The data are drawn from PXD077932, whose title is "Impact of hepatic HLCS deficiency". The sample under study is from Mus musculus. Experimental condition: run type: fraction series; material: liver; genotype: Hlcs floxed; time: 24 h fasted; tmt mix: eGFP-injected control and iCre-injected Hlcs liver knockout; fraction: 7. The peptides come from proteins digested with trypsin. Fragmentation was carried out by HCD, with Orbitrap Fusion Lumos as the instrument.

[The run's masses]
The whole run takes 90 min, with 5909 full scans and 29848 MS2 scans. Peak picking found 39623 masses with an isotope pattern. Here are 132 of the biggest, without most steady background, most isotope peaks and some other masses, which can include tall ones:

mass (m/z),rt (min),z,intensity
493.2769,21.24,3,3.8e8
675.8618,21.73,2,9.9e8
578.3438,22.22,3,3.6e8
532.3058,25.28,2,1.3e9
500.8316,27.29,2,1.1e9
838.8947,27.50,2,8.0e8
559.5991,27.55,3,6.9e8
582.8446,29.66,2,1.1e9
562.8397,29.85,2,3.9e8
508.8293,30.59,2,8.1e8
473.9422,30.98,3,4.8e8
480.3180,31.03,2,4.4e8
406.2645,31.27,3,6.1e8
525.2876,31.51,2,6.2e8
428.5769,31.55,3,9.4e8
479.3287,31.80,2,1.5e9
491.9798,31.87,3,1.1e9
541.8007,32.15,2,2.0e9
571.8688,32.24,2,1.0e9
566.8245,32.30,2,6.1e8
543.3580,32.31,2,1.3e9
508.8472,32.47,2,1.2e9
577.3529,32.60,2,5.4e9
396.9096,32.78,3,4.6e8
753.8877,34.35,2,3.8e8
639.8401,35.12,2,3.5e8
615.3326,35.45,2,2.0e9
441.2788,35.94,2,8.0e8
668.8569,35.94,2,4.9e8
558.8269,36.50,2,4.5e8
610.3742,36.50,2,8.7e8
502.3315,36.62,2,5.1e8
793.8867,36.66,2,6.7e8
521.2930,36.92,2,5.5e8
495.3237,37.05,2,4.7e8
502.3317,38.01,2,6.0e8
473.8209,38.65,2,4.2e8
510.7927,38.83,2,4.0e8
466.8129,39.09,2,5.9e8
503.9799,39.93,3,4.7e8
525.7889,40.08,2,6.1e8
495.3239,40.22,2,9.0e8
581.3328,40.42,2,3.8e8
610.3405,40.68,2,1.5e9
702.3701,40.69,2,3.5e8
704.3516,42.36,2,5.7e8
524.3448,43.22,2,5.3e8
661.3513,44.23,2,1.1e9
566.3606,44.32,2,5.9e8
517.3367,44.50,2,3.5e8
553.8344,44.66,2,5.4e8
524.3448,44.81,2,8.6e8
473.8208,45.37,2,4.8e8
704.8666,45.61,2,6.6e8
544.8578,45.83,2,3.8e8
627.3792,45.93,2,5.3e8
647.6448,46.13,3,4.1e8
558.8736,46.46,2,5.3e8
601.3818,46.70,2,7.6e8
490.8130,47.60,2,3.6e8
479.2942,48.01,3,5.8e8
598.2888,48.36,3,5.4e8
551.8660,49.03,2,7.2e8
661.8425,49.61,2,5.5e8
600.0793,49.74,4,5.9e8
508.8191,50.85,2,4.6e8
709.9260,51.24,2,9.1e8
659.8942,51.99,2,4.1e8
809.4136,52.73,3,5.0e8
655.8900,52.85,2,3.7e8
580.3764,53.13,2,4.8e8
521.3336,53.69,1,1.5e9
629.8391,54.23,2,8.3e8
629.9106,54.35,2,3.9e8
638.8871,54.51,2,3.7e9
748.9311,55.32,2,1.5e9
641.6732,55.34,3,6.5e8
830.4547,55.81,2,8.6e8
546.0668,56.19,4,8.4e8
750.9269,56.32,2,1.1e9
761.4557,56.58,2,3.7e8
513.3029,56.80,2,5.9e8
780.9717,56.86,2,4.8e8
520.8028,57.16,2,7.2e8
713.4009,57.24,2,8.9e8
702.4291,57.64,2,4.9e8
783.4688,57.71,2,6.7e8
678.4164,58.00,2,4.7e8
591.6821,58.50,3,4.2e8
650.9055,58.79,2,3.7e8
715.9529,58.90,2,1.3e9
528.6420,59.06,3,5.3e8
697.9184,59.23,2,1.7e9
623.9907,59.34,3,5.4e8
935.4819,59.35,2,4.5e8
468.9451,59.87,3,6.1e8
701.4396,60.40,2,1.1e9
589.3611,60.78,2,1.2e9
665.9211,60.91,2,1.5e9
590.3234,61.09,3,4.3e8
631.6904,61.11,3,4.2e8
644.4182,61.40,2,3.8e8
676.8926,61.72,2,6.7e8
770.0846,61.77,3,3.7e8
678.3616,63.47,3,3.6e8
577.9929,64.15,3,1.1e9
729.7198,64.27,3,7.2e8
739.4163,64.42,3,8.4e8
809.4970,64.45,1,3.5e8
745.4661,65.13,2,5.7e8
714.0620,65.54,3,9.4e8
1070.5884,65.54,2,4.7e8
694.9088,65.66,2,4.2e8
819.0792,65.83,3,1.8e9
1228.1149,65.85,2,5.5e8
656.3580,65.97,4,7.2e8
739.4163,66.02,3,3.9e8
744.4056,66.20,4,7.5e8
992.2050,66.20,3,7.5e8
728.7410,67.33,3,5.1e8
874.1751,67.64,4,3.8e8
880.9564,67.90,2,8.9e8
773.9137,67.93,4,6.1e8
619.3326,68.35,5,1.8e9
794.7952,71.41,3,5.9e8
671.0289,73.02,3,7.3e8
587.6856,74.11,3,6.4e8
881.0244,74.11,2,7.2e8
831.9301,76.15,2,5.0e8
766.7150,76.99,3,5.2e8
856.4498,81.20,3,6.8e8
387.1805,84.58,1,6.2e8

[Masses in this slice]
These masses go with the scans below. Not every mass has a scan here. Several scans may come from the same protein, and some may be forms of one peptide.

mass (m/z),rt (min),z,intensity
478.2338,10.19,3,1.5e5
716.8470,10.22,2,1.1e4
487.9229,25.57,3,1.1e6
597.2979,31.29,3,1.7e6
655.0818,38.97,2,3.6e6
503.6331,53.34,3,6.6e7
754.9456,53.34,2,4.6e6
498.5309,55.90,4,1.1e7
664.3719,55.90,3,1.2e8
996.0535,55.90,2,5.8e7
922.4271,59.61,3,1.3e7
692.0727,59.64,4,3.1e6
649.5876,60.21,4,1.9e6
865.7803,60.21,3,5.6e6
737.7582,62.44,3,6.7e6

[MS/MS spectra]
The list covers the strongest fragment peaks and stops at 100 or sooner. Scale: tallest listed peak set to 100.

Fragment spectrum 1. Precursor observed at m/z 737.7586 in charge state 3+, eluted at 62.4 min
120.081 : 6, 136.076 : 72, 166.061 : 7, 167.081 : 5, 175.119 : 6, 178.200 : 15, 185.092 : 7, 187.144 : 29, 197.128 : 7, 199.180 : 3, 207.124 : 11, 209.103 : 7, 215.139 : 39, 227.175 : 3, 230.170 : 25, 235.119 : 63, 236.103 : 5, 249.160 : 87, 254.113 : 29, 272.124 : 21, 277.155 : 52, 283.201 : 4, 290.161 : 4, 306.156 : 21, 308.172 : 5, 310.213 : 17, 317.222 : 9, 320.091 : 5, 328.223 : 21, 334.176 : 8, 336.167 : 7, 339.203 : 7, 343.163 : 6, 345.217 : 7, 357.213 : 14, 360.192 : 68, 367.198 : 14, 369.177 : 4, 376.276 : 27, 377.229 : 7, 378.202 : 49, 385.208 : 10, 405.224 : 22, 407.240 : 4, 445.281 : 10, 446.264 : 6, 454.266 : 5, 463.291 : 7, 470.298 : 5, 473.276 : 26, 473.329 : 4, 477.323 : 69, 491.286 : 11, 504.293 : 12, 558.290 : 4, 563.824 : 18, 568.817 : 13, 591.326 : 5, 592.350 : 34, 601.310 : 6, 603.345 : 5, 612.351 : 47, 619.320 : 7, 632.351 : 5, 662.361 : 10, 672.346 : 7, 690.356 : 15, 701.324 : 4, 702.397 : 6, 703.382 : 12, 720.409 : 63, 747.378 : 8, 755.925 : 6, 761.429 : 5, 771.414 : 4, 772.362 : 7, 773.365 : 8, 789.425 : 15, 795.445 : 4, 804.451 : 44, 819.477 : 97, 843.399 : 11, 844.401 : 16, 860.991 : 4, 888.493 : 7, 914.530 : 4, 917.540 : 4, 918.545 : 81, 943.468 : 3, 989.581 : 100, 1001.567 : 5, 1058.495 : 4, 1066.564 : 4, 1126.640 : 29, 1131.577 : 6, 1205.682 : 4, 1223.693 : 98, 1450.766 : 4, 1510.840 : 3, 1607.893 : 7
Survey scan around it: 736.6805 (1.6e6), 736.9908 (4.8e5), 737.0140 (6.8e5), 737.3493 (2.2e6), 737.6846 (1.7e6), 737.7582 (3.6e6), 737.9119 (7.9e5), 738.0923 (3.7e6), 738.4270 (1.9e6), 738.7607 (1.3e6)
Likeliest peptide: YITLLPSSLPHAVVQDTK(+229.16) - very strong
Peaks accounted for:
ion	m/z
Imm-Y	136.076
int PS-H2O	167.081
int PS	185.092
int IT-CO	187.144
int IT-H2O	197.128
int LL-CO	199.180
int PH-CO	207.124
int HA	209.103
int IT	215.139
int LL	227.175
cleaved tag	230.170
int PH	235.119
a2	249.160
int PSS-H2O	254.113
int PSS	272.124
b2	277.155
int PHA	306.156
int HAV	308.172
int ITL-H2O	310.213
int ITL	328.223
int VQD	343.163
b3-H2O	360.192
y1	376.276
b3	378.202
int LPSS	385.208
int PHAV	405.224
int HAVV	407.240
a4	463.291
b4-H2O	473.276
y2	477.323
b4	491.286
int PHAVV	504.293
y8++	563.824
y3	592.350
y9-H2O++	603.345
y9++	612.351
int PSSLPH	619.320
int PHAVVQ	632.351
y4-H2O	702.397
y4-NH3	703.382
y4	720.409
y12++	755.925
y13-H2O++	795.445
y13++	804.451
y5	819.477
y14++	860.991
y15++	917.540
y6	918.545
y7	989.581
y8	1126.640
y9-H2O	1205.682
y9	1223.693
y12	1510.840
y13	1607.893

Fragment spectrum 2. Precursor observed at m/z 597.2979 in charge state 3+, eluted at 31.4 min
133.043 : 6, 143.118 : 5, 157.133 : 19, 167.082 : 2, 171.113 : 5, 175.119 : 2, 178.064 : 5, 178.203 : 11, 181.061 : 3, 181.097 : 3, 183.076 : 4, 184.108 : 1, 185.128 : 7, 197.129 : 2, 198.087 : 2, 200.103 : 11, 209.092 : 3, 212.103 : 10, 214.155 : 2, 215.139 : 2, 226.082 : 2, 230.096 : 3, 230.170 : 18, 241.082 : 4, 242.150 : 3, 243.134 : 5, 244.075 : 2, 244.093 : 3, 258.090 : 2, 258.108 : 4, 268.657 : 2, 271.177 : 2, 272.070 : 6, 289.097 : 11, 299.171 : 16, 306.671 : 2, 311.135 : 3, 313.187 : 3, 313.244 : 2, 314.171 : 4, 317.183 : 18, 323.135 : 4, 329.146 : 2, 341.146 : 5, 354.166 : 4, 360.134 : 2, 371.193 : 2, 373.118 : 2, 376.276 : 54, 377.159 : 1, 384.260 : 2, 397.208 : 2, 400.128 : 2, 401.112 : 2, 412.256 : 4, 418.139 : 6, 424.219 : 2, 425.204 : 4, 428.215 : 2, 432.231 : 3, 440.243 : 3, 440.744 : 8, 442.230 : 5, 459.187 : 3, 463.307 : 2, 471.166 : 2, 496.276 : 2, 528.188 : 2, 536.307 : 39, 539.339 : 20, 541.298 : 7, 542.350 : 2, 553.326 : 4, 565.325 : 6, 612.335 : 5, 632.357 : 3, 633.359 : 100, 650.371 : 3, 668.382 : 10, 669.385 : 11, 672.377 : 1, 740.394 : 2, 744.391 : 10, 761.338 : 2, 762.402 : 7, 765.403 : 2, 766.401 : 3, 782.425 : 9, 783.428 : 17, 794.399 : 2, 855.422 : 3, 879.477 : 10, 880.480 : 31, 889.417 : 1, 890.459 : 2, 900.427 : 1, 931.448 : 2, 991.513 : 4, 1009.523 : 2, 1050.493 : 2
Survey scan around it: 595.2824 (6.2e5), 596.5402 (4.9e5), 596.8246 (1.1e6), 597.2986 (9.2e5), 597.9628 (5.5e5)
Likeliest peptide: VAQLEAQC(+57.02)QEPC(+57.02)K(+229.16) - very strong
Peaks accounted for:
ion	m/z
Imm-C(cam)	133.043
a2	143.118
b2	171.113
int AQ	200.103
int QL-CO	214.155
int LE-CO	215.139
int PC(+57.02)-CO	230.096
cleaved tag	230.170
int QL	242.150
int LE	243.134
int PC(+57.02)	258.090
int QE	258.108
y2++	268.657
a3	271.177
int QC(+57.02)	289.097
b3	299.171
int EAQ-H2O	311.135
int AQL	313.187
int LEA	314.171
y3++	317.183
int EAQ	329.146
int AQC(+57.02)	360.134
int QLE	371.193
y1	376.276
a4	384.260
int C(+57.02)QE-H2O	400.128
b4	412.256
int C(+57.02)QE	418.139
int AQLE	442.230
y2	536.307
b5	541.298
b6	612.335
y3	633.359
b7	740.394
y4-H2O	744.391
y4	762.402
y5	890.459
b8	900.427
y6	1050.493

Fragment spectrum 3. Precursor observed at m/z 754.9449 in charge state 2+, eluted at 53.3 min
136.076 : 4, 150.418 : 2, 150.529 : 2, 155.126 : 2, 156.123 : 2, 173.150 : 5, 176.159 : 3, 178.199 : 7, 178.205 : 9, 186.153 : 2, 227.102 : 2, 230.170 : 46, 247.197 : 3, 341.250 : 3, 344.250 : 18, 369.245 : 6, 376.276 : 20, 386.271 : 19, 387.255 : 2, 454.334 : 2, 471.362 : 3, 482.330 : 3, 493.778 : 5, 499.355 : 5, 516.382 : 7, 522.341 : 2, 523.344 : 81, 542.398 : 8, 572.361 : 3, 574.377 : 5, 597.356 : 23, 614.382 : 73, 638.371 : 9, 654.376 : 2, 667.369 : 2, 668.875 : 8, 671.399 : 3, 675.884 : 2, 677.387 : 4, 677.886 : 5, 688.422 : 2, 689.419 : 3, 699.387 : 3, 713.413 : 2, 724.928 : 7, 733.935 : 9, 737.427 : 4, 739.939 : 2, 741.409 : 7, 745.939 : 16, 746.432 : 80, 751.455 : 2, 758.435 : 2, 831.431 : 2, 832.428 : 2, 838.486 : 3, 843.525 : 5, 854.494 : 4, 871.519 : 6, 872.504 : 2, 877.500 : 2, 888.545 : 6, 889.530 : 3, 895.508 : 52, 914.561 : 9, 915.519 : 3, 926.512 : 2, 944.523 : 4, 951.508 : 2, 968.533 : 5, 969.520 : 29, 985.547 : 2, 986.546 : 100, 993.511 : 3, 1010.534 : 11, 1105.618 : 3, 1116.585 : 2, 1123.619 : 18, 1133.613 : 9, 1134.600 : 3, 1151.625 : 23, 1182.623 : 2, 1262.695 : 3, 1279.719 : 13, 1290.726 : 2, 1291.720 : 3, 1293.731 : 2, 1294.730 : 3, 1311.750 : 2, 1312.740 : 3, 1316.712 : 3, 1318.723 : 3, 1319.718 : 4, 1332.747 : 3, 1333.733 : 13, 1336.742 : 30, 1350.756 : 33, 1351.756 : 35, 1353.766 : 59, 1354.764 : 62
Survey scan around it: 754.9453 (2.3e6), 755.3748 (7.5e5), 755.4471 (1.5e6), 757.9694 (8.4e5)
Likeliest peptide: (+229.16)-RIDGSLDFK(+229.16) - very strong
Peaks accounted for:
ion	m/z
cleaved tag	230.170
y1	376.276
b1	386.271
a2	471.362
b2-NH3	482.330
b7++	493.778
b2	499.355
y2	523.344
b3-NH3	597.356
b3	614.382
y3	638.371
b4-NH3	654.376
b4	671.399
b5-NH3	741.409
prec-H2O++	745.939
prec-NH3++	746.432
y4	751.455
b5	758.435
y5	838.486
a6	843.525
b6-NH3	854.494
b6	871.519
y6-H2O	877.500
y6	895.508
b7-H2O	968.533
b7-NH3	969.520
b7	986.546
y7-NH3	993.511
y7	1010.534
y8-H2O	1105.618
b8-NH3	1116.585
y8	1123.619
b8	1133.613

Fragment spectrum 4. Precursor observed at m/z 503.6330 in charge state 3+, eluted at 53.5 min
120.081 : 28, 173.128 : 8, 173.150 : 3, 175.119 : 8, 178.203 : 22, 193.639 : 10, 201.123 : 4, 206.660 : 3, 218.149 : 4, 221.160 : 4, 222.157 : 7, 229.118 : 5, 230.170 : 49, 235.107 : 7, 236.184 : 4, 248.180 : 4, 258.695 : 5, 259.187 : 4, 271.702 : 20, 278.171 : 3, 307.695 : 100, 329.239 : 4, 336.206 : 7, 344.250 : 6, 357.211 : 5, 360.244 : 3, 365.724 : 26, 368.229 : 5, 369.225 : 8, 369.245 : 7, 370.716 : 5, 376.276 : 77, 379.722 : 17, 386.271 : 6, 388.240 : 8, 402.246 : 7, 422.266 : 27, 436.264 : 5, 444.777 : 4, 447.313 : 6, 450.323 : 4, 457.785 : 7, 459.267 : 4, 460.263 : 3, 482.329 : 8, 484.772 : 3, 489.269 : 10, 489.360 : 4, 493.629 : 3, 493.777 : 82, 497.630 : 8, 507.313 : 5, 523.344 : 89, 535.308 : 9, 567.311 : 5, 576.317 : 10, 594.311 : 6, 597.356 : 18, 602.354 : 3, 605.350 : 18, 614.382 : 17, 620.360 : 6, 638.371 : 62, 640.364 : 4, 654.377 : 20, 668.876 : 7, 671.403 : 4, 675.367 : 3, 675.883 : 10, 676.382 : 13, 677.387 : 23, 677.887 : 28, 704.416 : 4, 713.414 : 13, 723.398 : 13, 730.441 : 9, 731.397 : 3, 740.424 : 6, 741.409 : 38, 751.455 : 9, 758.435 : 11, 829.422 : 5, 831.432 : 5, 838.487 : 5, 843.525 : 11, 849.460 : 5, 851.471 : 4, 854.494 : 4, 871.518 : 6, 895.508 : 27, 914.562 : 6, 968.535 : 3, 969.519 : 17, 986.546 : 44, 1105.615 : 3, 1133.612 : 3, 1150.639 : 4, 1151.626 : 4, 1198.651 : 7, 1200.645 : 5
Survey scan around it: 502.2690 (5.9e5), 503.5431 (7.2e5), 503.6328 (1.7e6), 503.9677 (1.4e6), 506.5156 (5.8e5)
The same neutral mass as scan 3, in a different charge state and at about the same time. The peaks in common include that scan's b7++, b8, y1, y2, y3, y4, y5 and y6.
Likeliest peptide: (+229.16)-RIDGSLDFK(+229.16) - very strong
Peaks accounted for:
ion	m/z
Imm-F	120.081
int SL-CO	173.128
b1++	193.639
int SL	201.123
int ID	229.118
cleaved tag	230.170
b3++	307.695
b4++	336.206
b5-H2O++	370.716
y1	376.276
b5++	379.722
b1	386.271
b6++	436.264
b2-NH3	482.329
b7-H2O++	484.772
b7++	493.777
prec-H2O+++	497.630
y2	523.344
b8++	567.311
b3-NH3	597.356
b3	614.382
y3-H2O	620.360
y3	638.371
b4-NH3	654.377
b4	671.403
a5	730.441
b5-H2O	740.424
b5-NH3	741.409
y4	751.455
b5	758.435
y5	838.487
a6	843.525
b6-NH3	854.494
b6	871.518
y6	895.508
b7-H2O	968.535
b7-NH3	969.519
b7	986.546
y8-H2O	1105.615
b8	1133.612

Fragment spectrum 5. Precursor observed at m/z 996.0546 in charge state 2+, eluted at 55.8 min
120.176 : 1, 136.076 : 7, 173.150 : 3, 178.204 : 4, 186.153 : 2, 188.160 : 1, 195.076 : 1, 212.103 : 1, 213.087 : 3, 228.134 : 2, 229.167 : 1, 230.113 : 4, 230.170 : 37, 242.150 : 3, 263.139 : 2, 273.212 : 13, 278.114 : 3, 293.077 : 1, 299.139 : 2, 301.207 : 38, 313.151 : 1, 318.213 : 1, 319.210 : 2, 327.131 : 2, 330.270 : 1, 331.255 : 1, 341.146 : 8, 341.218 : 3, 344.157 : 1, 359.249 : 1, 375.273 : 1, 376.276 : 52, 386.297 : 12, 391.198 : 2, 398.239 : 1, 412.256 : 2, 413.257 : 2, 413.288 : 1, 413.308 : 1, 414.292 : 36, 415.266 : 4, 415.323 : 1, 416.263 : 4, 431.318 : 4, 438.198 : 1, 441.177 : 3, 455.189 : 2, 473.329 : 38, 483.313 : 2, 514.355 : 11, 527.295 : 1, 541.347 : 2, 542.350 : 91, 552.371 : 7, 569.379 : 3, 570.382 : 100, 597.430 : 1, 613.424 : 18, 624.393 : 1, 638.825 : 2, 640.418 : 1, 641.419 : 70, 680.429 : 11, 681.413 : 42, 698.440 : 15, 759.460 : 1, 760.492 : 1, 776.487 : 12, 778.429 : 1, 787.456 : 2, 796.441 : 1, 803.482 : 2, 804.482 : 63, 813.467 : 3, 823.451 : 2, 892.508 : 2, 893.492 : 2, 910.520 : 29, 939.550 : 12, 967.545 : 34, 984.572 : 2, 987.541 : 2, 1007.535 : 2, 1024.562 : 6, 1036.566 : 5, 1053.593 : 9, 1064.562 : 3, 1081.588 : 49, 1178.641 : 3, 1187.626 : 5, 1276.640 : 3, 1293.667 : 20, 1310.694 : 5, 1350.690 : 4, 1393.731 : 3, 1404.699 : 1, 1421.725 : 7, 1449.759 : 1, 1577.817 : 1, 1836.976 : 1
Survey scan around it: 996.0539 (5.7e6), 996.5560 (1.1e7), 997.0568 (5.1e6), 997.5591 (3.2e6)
Likeliest peptide: (+229.16)-AIQVYYNPDQPPK(+229.16) - very strong
Peaks accounted for:
ion	m/z
Imm-Y	136.076
int NP	212.103
int PD	213.087
int QV	228.134
cleaved tag	230.170
int IQ	242.150
int VY	263.139
a1	273.212
int YN	278.114
int YY-CO	299.139
b1	301.207
int YY	327.131
int PDQ	341.146
int IQV	341.218
y1-NH3	359.249
y1	376.276
a2	386.297
int QVY	391.198
b2	414.292
int PDQP	438.198
int YYN	441.177
int NPDQ	455.189
y2	473.329
a3	514.355
b3	542.350
y3-H2O	552.371
y3	570.382
a4	613.424
b4-NH3	624.393
b4	641.419
y4-H2O	680.429
y4-NH3	681.413
y4	698.440
a5	776.487
b5-NH3	787.456
y5-NH3	796.441
b5	804.482
y5	813.467
y6-H2O	892.508
y6-NH3	893.492
y6	910.520
a6	939.550
b6	967.545
prec-NH3++	987.541
y7-NH3	1007.535
y7	1024.562
a7	1053.593
b7-NH3	1064.562
b7	1081.588
b8	1178.641
y8	1187.626
b9-NH3	1276.640
b9	1293.667
y9	1350.690
a10	1393.731
b10-NH3	1404.699
b10	1421.725
y10	1449.759
y11	1577.817

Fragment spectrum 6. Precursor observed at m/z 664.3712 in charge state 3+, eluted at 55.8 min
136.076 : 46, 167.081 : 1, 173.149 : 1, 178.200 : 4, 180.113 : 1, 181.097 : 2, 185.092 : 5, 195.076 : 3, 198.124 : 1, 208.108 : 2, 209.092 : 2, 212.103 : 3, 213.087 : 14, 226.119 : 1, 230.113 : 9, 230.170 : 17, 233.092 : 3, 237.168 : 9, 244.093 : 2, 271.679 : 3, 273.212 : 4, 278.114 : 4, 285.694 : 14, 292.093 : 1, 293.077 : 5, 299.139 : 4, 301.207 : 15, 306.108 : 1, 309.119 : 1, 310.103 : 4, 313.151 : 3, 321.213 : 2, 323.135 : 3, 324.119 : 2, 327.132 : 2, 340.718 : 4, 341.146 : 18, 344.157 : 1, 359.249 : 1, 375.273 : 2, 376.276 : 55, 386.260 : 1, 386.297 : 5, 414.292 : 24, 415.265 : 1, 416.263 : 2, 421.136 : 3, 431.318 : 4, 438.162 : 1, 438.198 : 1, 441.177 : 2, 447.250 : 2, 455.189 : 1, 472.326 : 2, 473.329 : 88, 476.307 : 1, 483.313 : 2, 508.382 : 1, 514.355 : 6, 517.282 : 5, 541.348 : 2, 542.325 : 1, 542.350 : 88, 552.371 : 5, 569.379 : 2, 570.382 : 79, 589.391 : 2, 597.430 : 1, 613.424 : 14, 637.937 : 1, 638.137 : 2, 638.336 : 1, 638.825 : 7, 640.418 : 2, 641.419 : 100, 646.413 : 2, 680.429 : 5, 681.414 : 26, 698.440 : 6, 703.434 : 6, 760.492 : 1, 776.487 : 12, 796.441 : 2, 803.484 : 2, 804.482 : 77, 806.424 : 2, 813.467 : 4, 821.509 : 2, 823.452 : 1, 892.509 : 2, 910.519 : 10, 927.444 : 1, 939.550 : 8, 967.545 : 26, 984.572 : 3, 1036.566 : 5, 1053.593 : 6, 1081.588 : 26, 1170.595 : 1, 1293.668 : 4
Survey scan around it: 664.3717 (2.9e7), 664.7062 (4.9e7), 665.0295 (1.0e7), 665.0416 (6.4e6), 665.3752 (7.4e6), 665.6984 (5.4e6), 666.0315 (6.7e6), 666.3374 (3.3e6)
Same neutral mass as scan 5, at another charge and at about the same time. Recurring here: that scan's b7, b9, y1, y2, y3, y4, y5 and y6.
Likeliest peptide: (+229.16)-AIQVYYNPDQPPK(+229.16) - very strong
Peaks accounted for:
ion	m/z
Imm-Y	136.076
int PD-CO	185.092
int QP-CO	198.124
int NP	212.103
int PD	213.087
int QP	226.119
cleaved tag	230.170
y2++	237.168
int DQ	244.093
a1	273.212
int YN	278.114
y3++	285.694
int YY-CO	299.139
b1	301.207
int YY	327.132
int PDQ	341.146
y1-NH3	359.249
y1	376.276
a2	386.297
b2	414.292
int PDQP	438.198
int YYN	441.177
y6-NH3++	447.250
int NPDQ	455.189
y2	473.329
a3	514.355
b3	542.350
y3-H2O	552.371
y3	570.382
a4	613.424
b4	641.419
y4-H2O	680.429
y4-NH3	681.414
y4	698.440
a5	776.487
y5-NH3	796.441
b5	804.482
y5	813.467
y6-H2O	892.509
y6	910.519
a6	939.550
b6	967.545
a7	1053.593
b7	1081.588
y8-NH3	1170.595
b9	1293.668

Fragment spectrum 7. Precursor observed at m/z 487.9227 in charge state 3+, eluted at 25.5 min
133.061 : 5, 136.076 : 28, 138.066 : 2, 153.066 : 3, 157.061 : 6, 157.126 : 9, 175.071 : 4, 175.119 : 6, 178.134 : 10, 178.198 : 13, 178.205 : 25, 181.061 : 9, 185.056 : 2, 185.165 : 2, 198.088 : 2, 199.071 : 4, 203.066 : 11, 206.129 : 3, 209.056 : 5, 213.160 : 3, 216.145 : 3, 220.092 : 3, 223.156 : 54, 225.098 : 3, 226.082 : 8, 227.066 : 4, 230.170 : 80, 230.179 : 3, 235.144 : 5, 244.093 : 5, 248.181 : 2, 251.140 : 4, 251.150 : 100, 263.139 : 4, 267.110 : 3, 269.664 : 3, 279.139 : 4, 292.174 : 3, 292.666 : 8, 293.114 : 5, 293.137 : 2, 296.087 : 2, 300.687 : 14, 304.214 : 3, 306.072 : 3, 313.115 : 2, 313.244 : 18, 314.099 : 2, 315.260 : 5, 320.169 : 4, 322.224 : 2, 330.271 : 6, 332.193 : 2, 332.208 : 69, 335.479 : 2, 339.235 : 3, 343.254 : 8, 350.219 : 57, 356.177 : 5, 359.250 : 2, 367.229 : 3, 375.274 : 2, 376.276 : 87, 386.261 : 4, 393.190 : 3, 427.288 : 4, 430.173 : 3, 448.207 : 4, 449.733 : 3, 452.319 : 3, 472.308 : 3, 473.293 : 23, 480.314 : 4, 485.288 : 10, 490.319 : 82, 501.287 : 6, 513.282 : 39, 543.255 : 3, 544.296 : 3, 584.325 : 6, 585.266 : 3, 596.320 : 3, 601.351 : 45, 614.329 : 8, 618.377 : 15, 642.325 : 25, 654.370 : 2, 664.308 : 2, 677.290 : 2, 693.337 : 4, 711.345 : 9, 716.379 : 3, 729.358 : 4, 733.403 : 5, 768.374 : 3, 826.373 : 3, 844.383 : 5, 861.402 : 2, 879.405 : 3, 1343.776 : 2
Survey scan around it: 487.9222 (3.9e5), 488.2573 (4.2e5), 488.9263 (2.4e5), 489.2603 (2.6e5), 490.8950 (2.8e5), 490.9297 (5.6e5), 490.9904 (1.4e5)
Likeliest peptide: HLVYESDQNK(+229.16) - very strong
Peaks accounted for:
ion	m/z
Imm-Y	136.076
int SD-CO	175.071
int SD-H2O	185.056
int LV-CO	185.165
int SD	203.066
int LV	213.160
a2	223.156
cleaved tag	230.170
int VY-CO	235.144
int DQ	244.093
b2	251.150
int VY	263.139
int YE	293.114
a3	322.224
b3-H2O	332.208
b3	350.219
b6-H2O++	356.177
y1-NH3	359.250
y1	376.276
y2-H2O	472.308
y2-NH3	473.293
a4	485.288
y2	490.319
b4	513.282
y3-NH3	601.351
a5	614.329
y3	618.377
b5	642.325
b6-H2O	711.345
y4-NH3	716.379
b6	729.358
y4	733.403
b7-H2O	826.373
b7	844.383

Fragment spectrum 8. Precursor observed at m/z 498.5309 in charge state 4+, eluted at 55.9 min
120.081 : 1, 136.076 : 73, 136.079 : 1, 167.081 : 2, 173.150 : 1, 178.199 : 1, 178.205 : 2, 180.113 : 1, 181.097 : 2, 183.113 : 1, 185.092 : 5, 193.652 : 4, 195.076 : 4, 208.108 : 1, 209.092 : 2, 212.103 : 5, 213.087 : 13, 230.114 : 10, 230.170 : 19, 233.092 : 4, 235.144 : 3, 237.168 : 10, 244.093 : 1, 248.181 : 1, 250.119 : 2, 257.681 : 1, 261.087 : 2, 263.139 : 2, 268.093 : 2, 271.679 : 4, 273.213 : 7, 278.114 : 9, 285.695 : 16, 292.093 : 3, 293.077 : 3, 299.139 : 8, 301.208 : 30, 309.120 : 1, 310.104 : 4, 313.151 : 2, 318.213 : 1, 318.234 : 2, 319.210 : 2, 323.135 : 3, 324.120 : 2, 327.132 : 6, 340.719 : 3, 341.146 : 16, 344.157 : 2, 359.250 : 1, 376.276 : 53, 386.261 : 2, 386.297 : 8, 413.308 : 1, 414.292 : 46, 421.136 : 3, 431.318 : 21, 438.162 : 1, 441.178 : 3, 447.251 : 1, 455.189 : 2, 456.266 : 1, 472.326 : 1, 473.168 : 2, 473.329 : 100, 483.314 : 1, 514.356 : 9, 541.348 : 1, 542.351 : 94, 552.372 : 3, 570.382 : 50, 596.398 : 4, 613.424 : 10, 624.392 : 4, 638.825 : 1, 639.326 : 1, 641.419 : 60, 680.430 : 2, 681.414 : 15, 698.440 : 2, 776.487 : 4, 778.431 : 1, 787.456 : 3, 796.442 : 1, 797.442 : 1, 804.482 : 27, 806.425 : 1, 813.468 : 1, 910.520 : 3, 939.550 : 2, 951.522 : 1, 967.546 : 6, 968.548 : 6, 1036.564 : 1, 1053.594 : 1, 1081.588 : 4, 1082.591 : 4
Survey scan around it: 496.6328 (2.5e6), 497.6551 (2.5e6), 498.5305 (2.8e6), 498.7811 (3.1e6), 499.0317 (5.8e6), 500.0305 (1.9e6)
The same neutral mass as scan 5, in a different charge state and at about the same time. The peaks in common include scan 5's b6, b7, y1, y2, y3, y4, y5 and y6.
Likeliest peptide: (+229.16)-AIQVYYNPDQPPK(+229.16) - very strong
Peaks accounted for:
ion	m/z
Imm-Y	136.076
int PD-CO	185.092
int NP	212.103
int PD	213.087
cleaved tag	230.170
int VY-CO	235.144
y2++	237.168
int DQ	244.093
int YN-CO	250.119
int VY	263.139
a1	273.213
int YN	278.114
y3++	285.695
int YY-CO	299.139
b1	301.208
int YY	327.132
int PDQ	341.146
y1-NH3	359.250
y1	376.276
a2	386.297
b2	414.292
int YYN	441.178
y6-NH3++	447.251
int NPDQ	455.189
y2	473.329
a3	514.356
b3	542.351
y3-H2O	552.372
y3	570.382
a4	613.424
b4-NH3	624.392
b4	641.419
y4-H2O	680.430
y4-NH3	681.414
y4	698.440
a5	776.487
b5-NH3	787.456
y5-NH3	796.442
b5	804.482
y5	813.468
y6	910.520
a6	939.550
b6	967.546
b6 isotope	968.548
a7	1053.594
b7	1081.588
b7 isotope	1082.591

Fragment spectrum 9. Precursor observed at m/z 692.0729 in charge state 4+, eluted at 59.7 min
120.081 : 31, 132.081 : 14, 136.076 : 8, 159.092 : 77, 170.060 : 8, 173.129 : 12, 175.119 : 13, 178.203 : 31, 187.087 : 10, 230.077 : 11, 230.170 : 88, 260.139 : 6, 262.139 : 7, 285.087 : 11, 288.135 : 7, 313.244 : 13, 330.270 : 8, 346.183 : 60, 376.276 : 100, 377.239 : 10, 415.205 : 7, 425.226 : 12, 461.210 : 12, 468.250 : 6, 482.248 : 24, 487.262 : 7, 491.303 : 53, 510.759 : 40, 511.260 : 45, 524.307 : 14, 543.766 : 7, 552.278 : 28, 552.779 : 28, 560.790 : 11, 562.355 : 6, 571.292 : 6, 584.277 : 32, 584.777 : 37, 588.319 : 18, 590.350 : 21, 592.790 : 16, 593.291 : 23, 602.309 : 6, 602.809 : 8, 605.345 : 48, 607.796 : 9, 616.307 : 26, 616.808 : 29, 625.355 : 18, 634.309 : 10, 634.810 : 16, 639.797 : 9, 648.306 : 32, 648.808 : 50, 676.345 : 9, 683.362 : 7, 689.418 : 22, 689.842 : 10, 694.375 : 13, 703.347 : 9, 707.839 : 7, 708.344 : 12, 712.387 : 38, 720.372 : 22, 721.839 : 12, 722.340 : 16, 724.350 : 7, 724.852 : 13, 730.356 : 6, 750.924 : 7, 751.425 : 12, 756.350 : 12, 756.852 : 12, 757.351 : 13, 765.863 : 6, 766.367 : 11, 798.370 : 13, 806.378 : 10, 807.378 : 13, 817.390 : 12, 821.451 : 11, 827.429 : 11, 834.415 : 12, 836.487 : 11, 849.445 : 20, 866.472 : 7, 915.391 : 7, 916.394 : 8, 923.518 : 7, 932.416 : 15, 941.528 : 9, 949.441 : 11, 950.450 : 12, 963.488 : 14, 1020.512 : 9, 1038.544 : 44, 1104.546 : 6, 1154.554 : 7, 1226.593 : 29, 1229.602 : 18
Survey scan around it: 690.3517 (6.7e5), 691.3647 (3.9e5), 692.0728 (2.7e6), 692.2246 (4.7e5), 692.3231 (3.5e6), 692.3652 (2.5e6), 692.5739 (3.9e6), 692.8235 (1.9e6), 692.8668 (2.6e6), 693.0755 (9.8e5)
Likeliest peptide: (+229.16)-FFTSHNGM(+15.99)QFSTWDNDNDK(+229.16) - very strong
Peaks accounted for:
ion	m/z
Imm-F	120.081
Imm-W	159.092
int DN	230.077
cleaved tag	230.170
int TW-CO	260.139
int TW	288.135
y1	376.276
b1	377.239
b5++	425.226
b6++	482.248
y2	491.303
b7++	510.759
b7++ isotope	511.260
b2	524.307
b8++	584.277
b8++ isotope	584.777
y3-NH3	588.319
y3	605.345
b3	625.355
b9-NH3++	639.797
b9++	648.306
b9++ isotope	648.808
b4-H2O	694.375
y4-NH3	703.347
b4	712.387
y4	720.372
b10++	721.839
b10++ isotope	722.340
b11-H2O++	756.350
b11-H2O++ isotope	756.852
b11-H2O++ 2nd isotope	757.351
y5-NH3	817.390
a5	821.451
y5	834.415
b5	849.445
y6-NH3	932.416
y6	949.441
y6 isotope	950.450
b6	963.488
b7	1020.512

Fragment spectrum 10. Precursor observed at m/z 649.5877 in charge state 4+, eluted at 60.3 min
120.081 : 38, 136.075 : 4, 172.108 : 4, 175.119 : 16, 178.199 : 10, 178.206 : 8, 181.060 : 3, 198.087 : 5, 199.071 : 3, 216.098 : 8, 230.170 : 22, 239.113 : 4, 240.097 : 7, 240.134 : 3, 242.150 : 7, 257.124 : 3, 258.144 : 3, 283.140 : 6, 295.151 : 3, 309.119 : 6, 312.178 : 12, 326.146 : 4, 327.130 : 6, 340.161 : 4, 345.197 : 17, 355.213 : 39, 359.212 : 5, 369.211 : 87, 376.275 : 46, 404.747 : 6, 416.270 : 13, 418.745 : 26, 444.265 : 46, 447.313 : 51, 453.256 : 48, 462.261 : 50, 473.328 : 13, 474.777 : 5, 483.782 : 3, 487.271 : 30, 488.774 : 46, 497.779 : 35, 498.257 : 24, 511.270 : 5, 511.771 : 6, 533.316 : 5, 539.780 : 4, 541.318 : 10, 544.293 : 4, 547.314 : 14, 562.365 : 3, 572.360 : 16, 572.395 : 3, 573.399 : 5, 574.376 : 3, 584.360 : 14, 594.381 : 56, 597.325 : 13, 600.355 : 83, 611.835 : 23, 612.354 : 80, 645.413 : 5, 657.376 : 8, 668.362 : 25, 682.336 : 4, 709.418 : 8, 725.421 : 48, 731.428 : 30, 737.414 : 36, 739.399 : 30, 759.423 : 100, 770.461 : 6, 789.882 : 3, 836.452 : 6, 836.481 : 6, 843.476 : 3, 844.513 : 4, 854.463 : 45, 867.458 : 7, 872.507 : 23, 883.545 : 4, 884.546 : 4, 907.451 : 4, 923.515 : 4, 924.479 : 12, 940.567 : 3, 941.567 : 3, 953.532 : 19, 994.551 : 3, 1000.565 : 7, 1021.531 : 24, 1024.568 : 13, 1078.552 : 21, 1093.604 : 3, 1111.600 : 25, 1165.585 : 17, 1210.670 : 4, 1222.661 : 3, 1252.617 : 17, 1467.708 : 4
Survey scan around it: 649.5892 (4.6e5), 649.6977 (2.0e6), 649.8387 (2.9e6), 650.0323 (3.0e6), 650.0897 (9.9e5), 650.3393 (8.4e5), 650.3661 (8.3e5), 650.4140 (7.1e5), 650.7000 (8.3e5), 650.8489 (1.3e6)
Likeliest peptide: (+229.16)-DVPAFLQQSQSSGPGQAAVWHR - very strong
Peaks accounted for:
ion	m/z
Imm-F	120.081
y1	175.119
cleaved tag	230.170
int AAV	242.150
int GQA	257.124
int PGQ	283.140
y2-NH3	295.151
y2	312.178
int GPGQ	340.161
b1	345.197
a2	416.270
b2	444.265
y3	498.257
y9++	511.270
y9++ isotope	511.771
y10++	539.780
b3	541.318
a4	584.360
y4	597.325
b4	612.354
y5	668.362
a5	731.428
y6	739.399
b5	759.423
a6	844.513
y7	867.458
b6	872.507
y8-NH3	907.451
y8	924.479
b7	1000.565
y9	1021.531
y10	1078.552
b8-NH3	1111.600
y11	1165.585
y12	1252.617
y14	1467.708

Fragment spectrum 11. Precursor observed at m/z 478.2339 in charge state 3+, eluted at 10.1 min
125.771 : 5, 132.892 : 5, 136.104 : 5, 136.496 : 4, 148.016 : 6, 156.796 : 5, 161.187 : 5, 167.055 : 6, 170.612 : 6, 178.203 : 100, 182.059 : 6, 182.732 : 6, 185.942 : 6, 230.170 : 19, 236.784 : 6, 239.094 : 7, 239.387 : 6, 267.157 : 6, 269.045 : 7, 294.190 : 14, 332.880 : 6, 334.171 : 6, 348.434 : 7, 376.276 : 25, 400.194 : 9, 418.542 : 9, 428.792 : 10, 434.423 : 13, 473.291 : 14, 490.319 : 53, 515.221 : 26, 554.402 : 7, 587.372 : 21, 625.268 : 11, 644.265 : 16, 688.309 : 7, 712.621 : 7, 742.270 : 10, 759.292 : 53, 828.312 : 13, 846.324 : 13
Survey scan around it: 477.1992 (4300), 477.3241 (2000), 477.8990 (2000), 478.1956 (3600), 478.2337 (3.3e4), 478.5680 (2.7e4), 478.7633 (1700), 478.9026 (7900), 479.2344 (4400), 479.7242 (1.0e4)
Likeliest peptide: RNEDEDSPNK(+229.16) - very strong
Peaks accounted for:
ion	m/z
cleaved tag	230.170
y3++	294.190
y1	376.276
b3	400.194
y2-NH3	473.291
y2	490.319
b4	515.221
y3	587.372
b5	644.265
b6-NH3	742.270
b6	759.292
b7-H2O	828.312
b7	846.324

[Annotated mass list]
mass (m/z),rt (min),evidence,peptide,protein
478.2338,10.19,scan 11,RNEDEDSPNK(+229.16),Rpl31
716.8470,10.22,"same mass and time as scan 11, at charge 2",RNEDEDSPNK(+229.16),Rpl31
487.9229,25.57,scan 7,HLVYESDQNK(+229.16),Calu
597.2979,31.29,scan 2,VAQLEAQC(+57.02)QEPC(+57.02)K(+229.16),Fgg
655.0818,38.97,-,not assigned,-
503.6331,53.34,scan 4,(+229.16)-RIDGSLDFK(+229.16),Fgg
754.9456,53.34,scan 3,(+229.16)-RIDGSLDFK(+229.16),Fgg
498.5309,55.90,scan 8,(+229.16)-AIQVYYNPDQPPK(+229.16),Fgg
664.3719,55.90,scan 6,(+229.16)-AIQVYYNPDQPPK(+229.16),Fgg
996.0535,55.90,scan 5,(+229.16)-AIQVYYNPDQPPK(+229.16),Fgg
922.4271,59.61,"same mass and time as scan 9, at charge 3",(+229.16)-FFTSHNGM(+15.99)QFSTWDNDNDK(+229.16),Fgg
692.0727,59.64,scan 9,(+229.16)-FFTSHNGM(+15.99)QFSTWDNDNDK(+229.16),Fgg
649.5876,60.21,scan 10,(+229.16)-DVPAFLQQSQSSGPGQAAVWHR,Psmd13
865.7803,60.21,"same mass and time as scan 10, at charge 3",(+229.16)-DVPAFLQQSQSSGPGQAAVWHR,Psmd13
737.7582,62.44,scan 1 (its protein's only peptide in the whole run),YITLLPSSLPHAVVQDTK(+229.16),Cyp2c23 (rests on one peptide)

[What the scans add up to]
- Scans 2, 3, 4, 5, 6, 8 and 9: 4 peptides of Fibrinogen gamma chain (Fgg, Q8VCM7). These scans cover residues 88-100, 153-165, 222-230 and 328-346 of its 436 residues.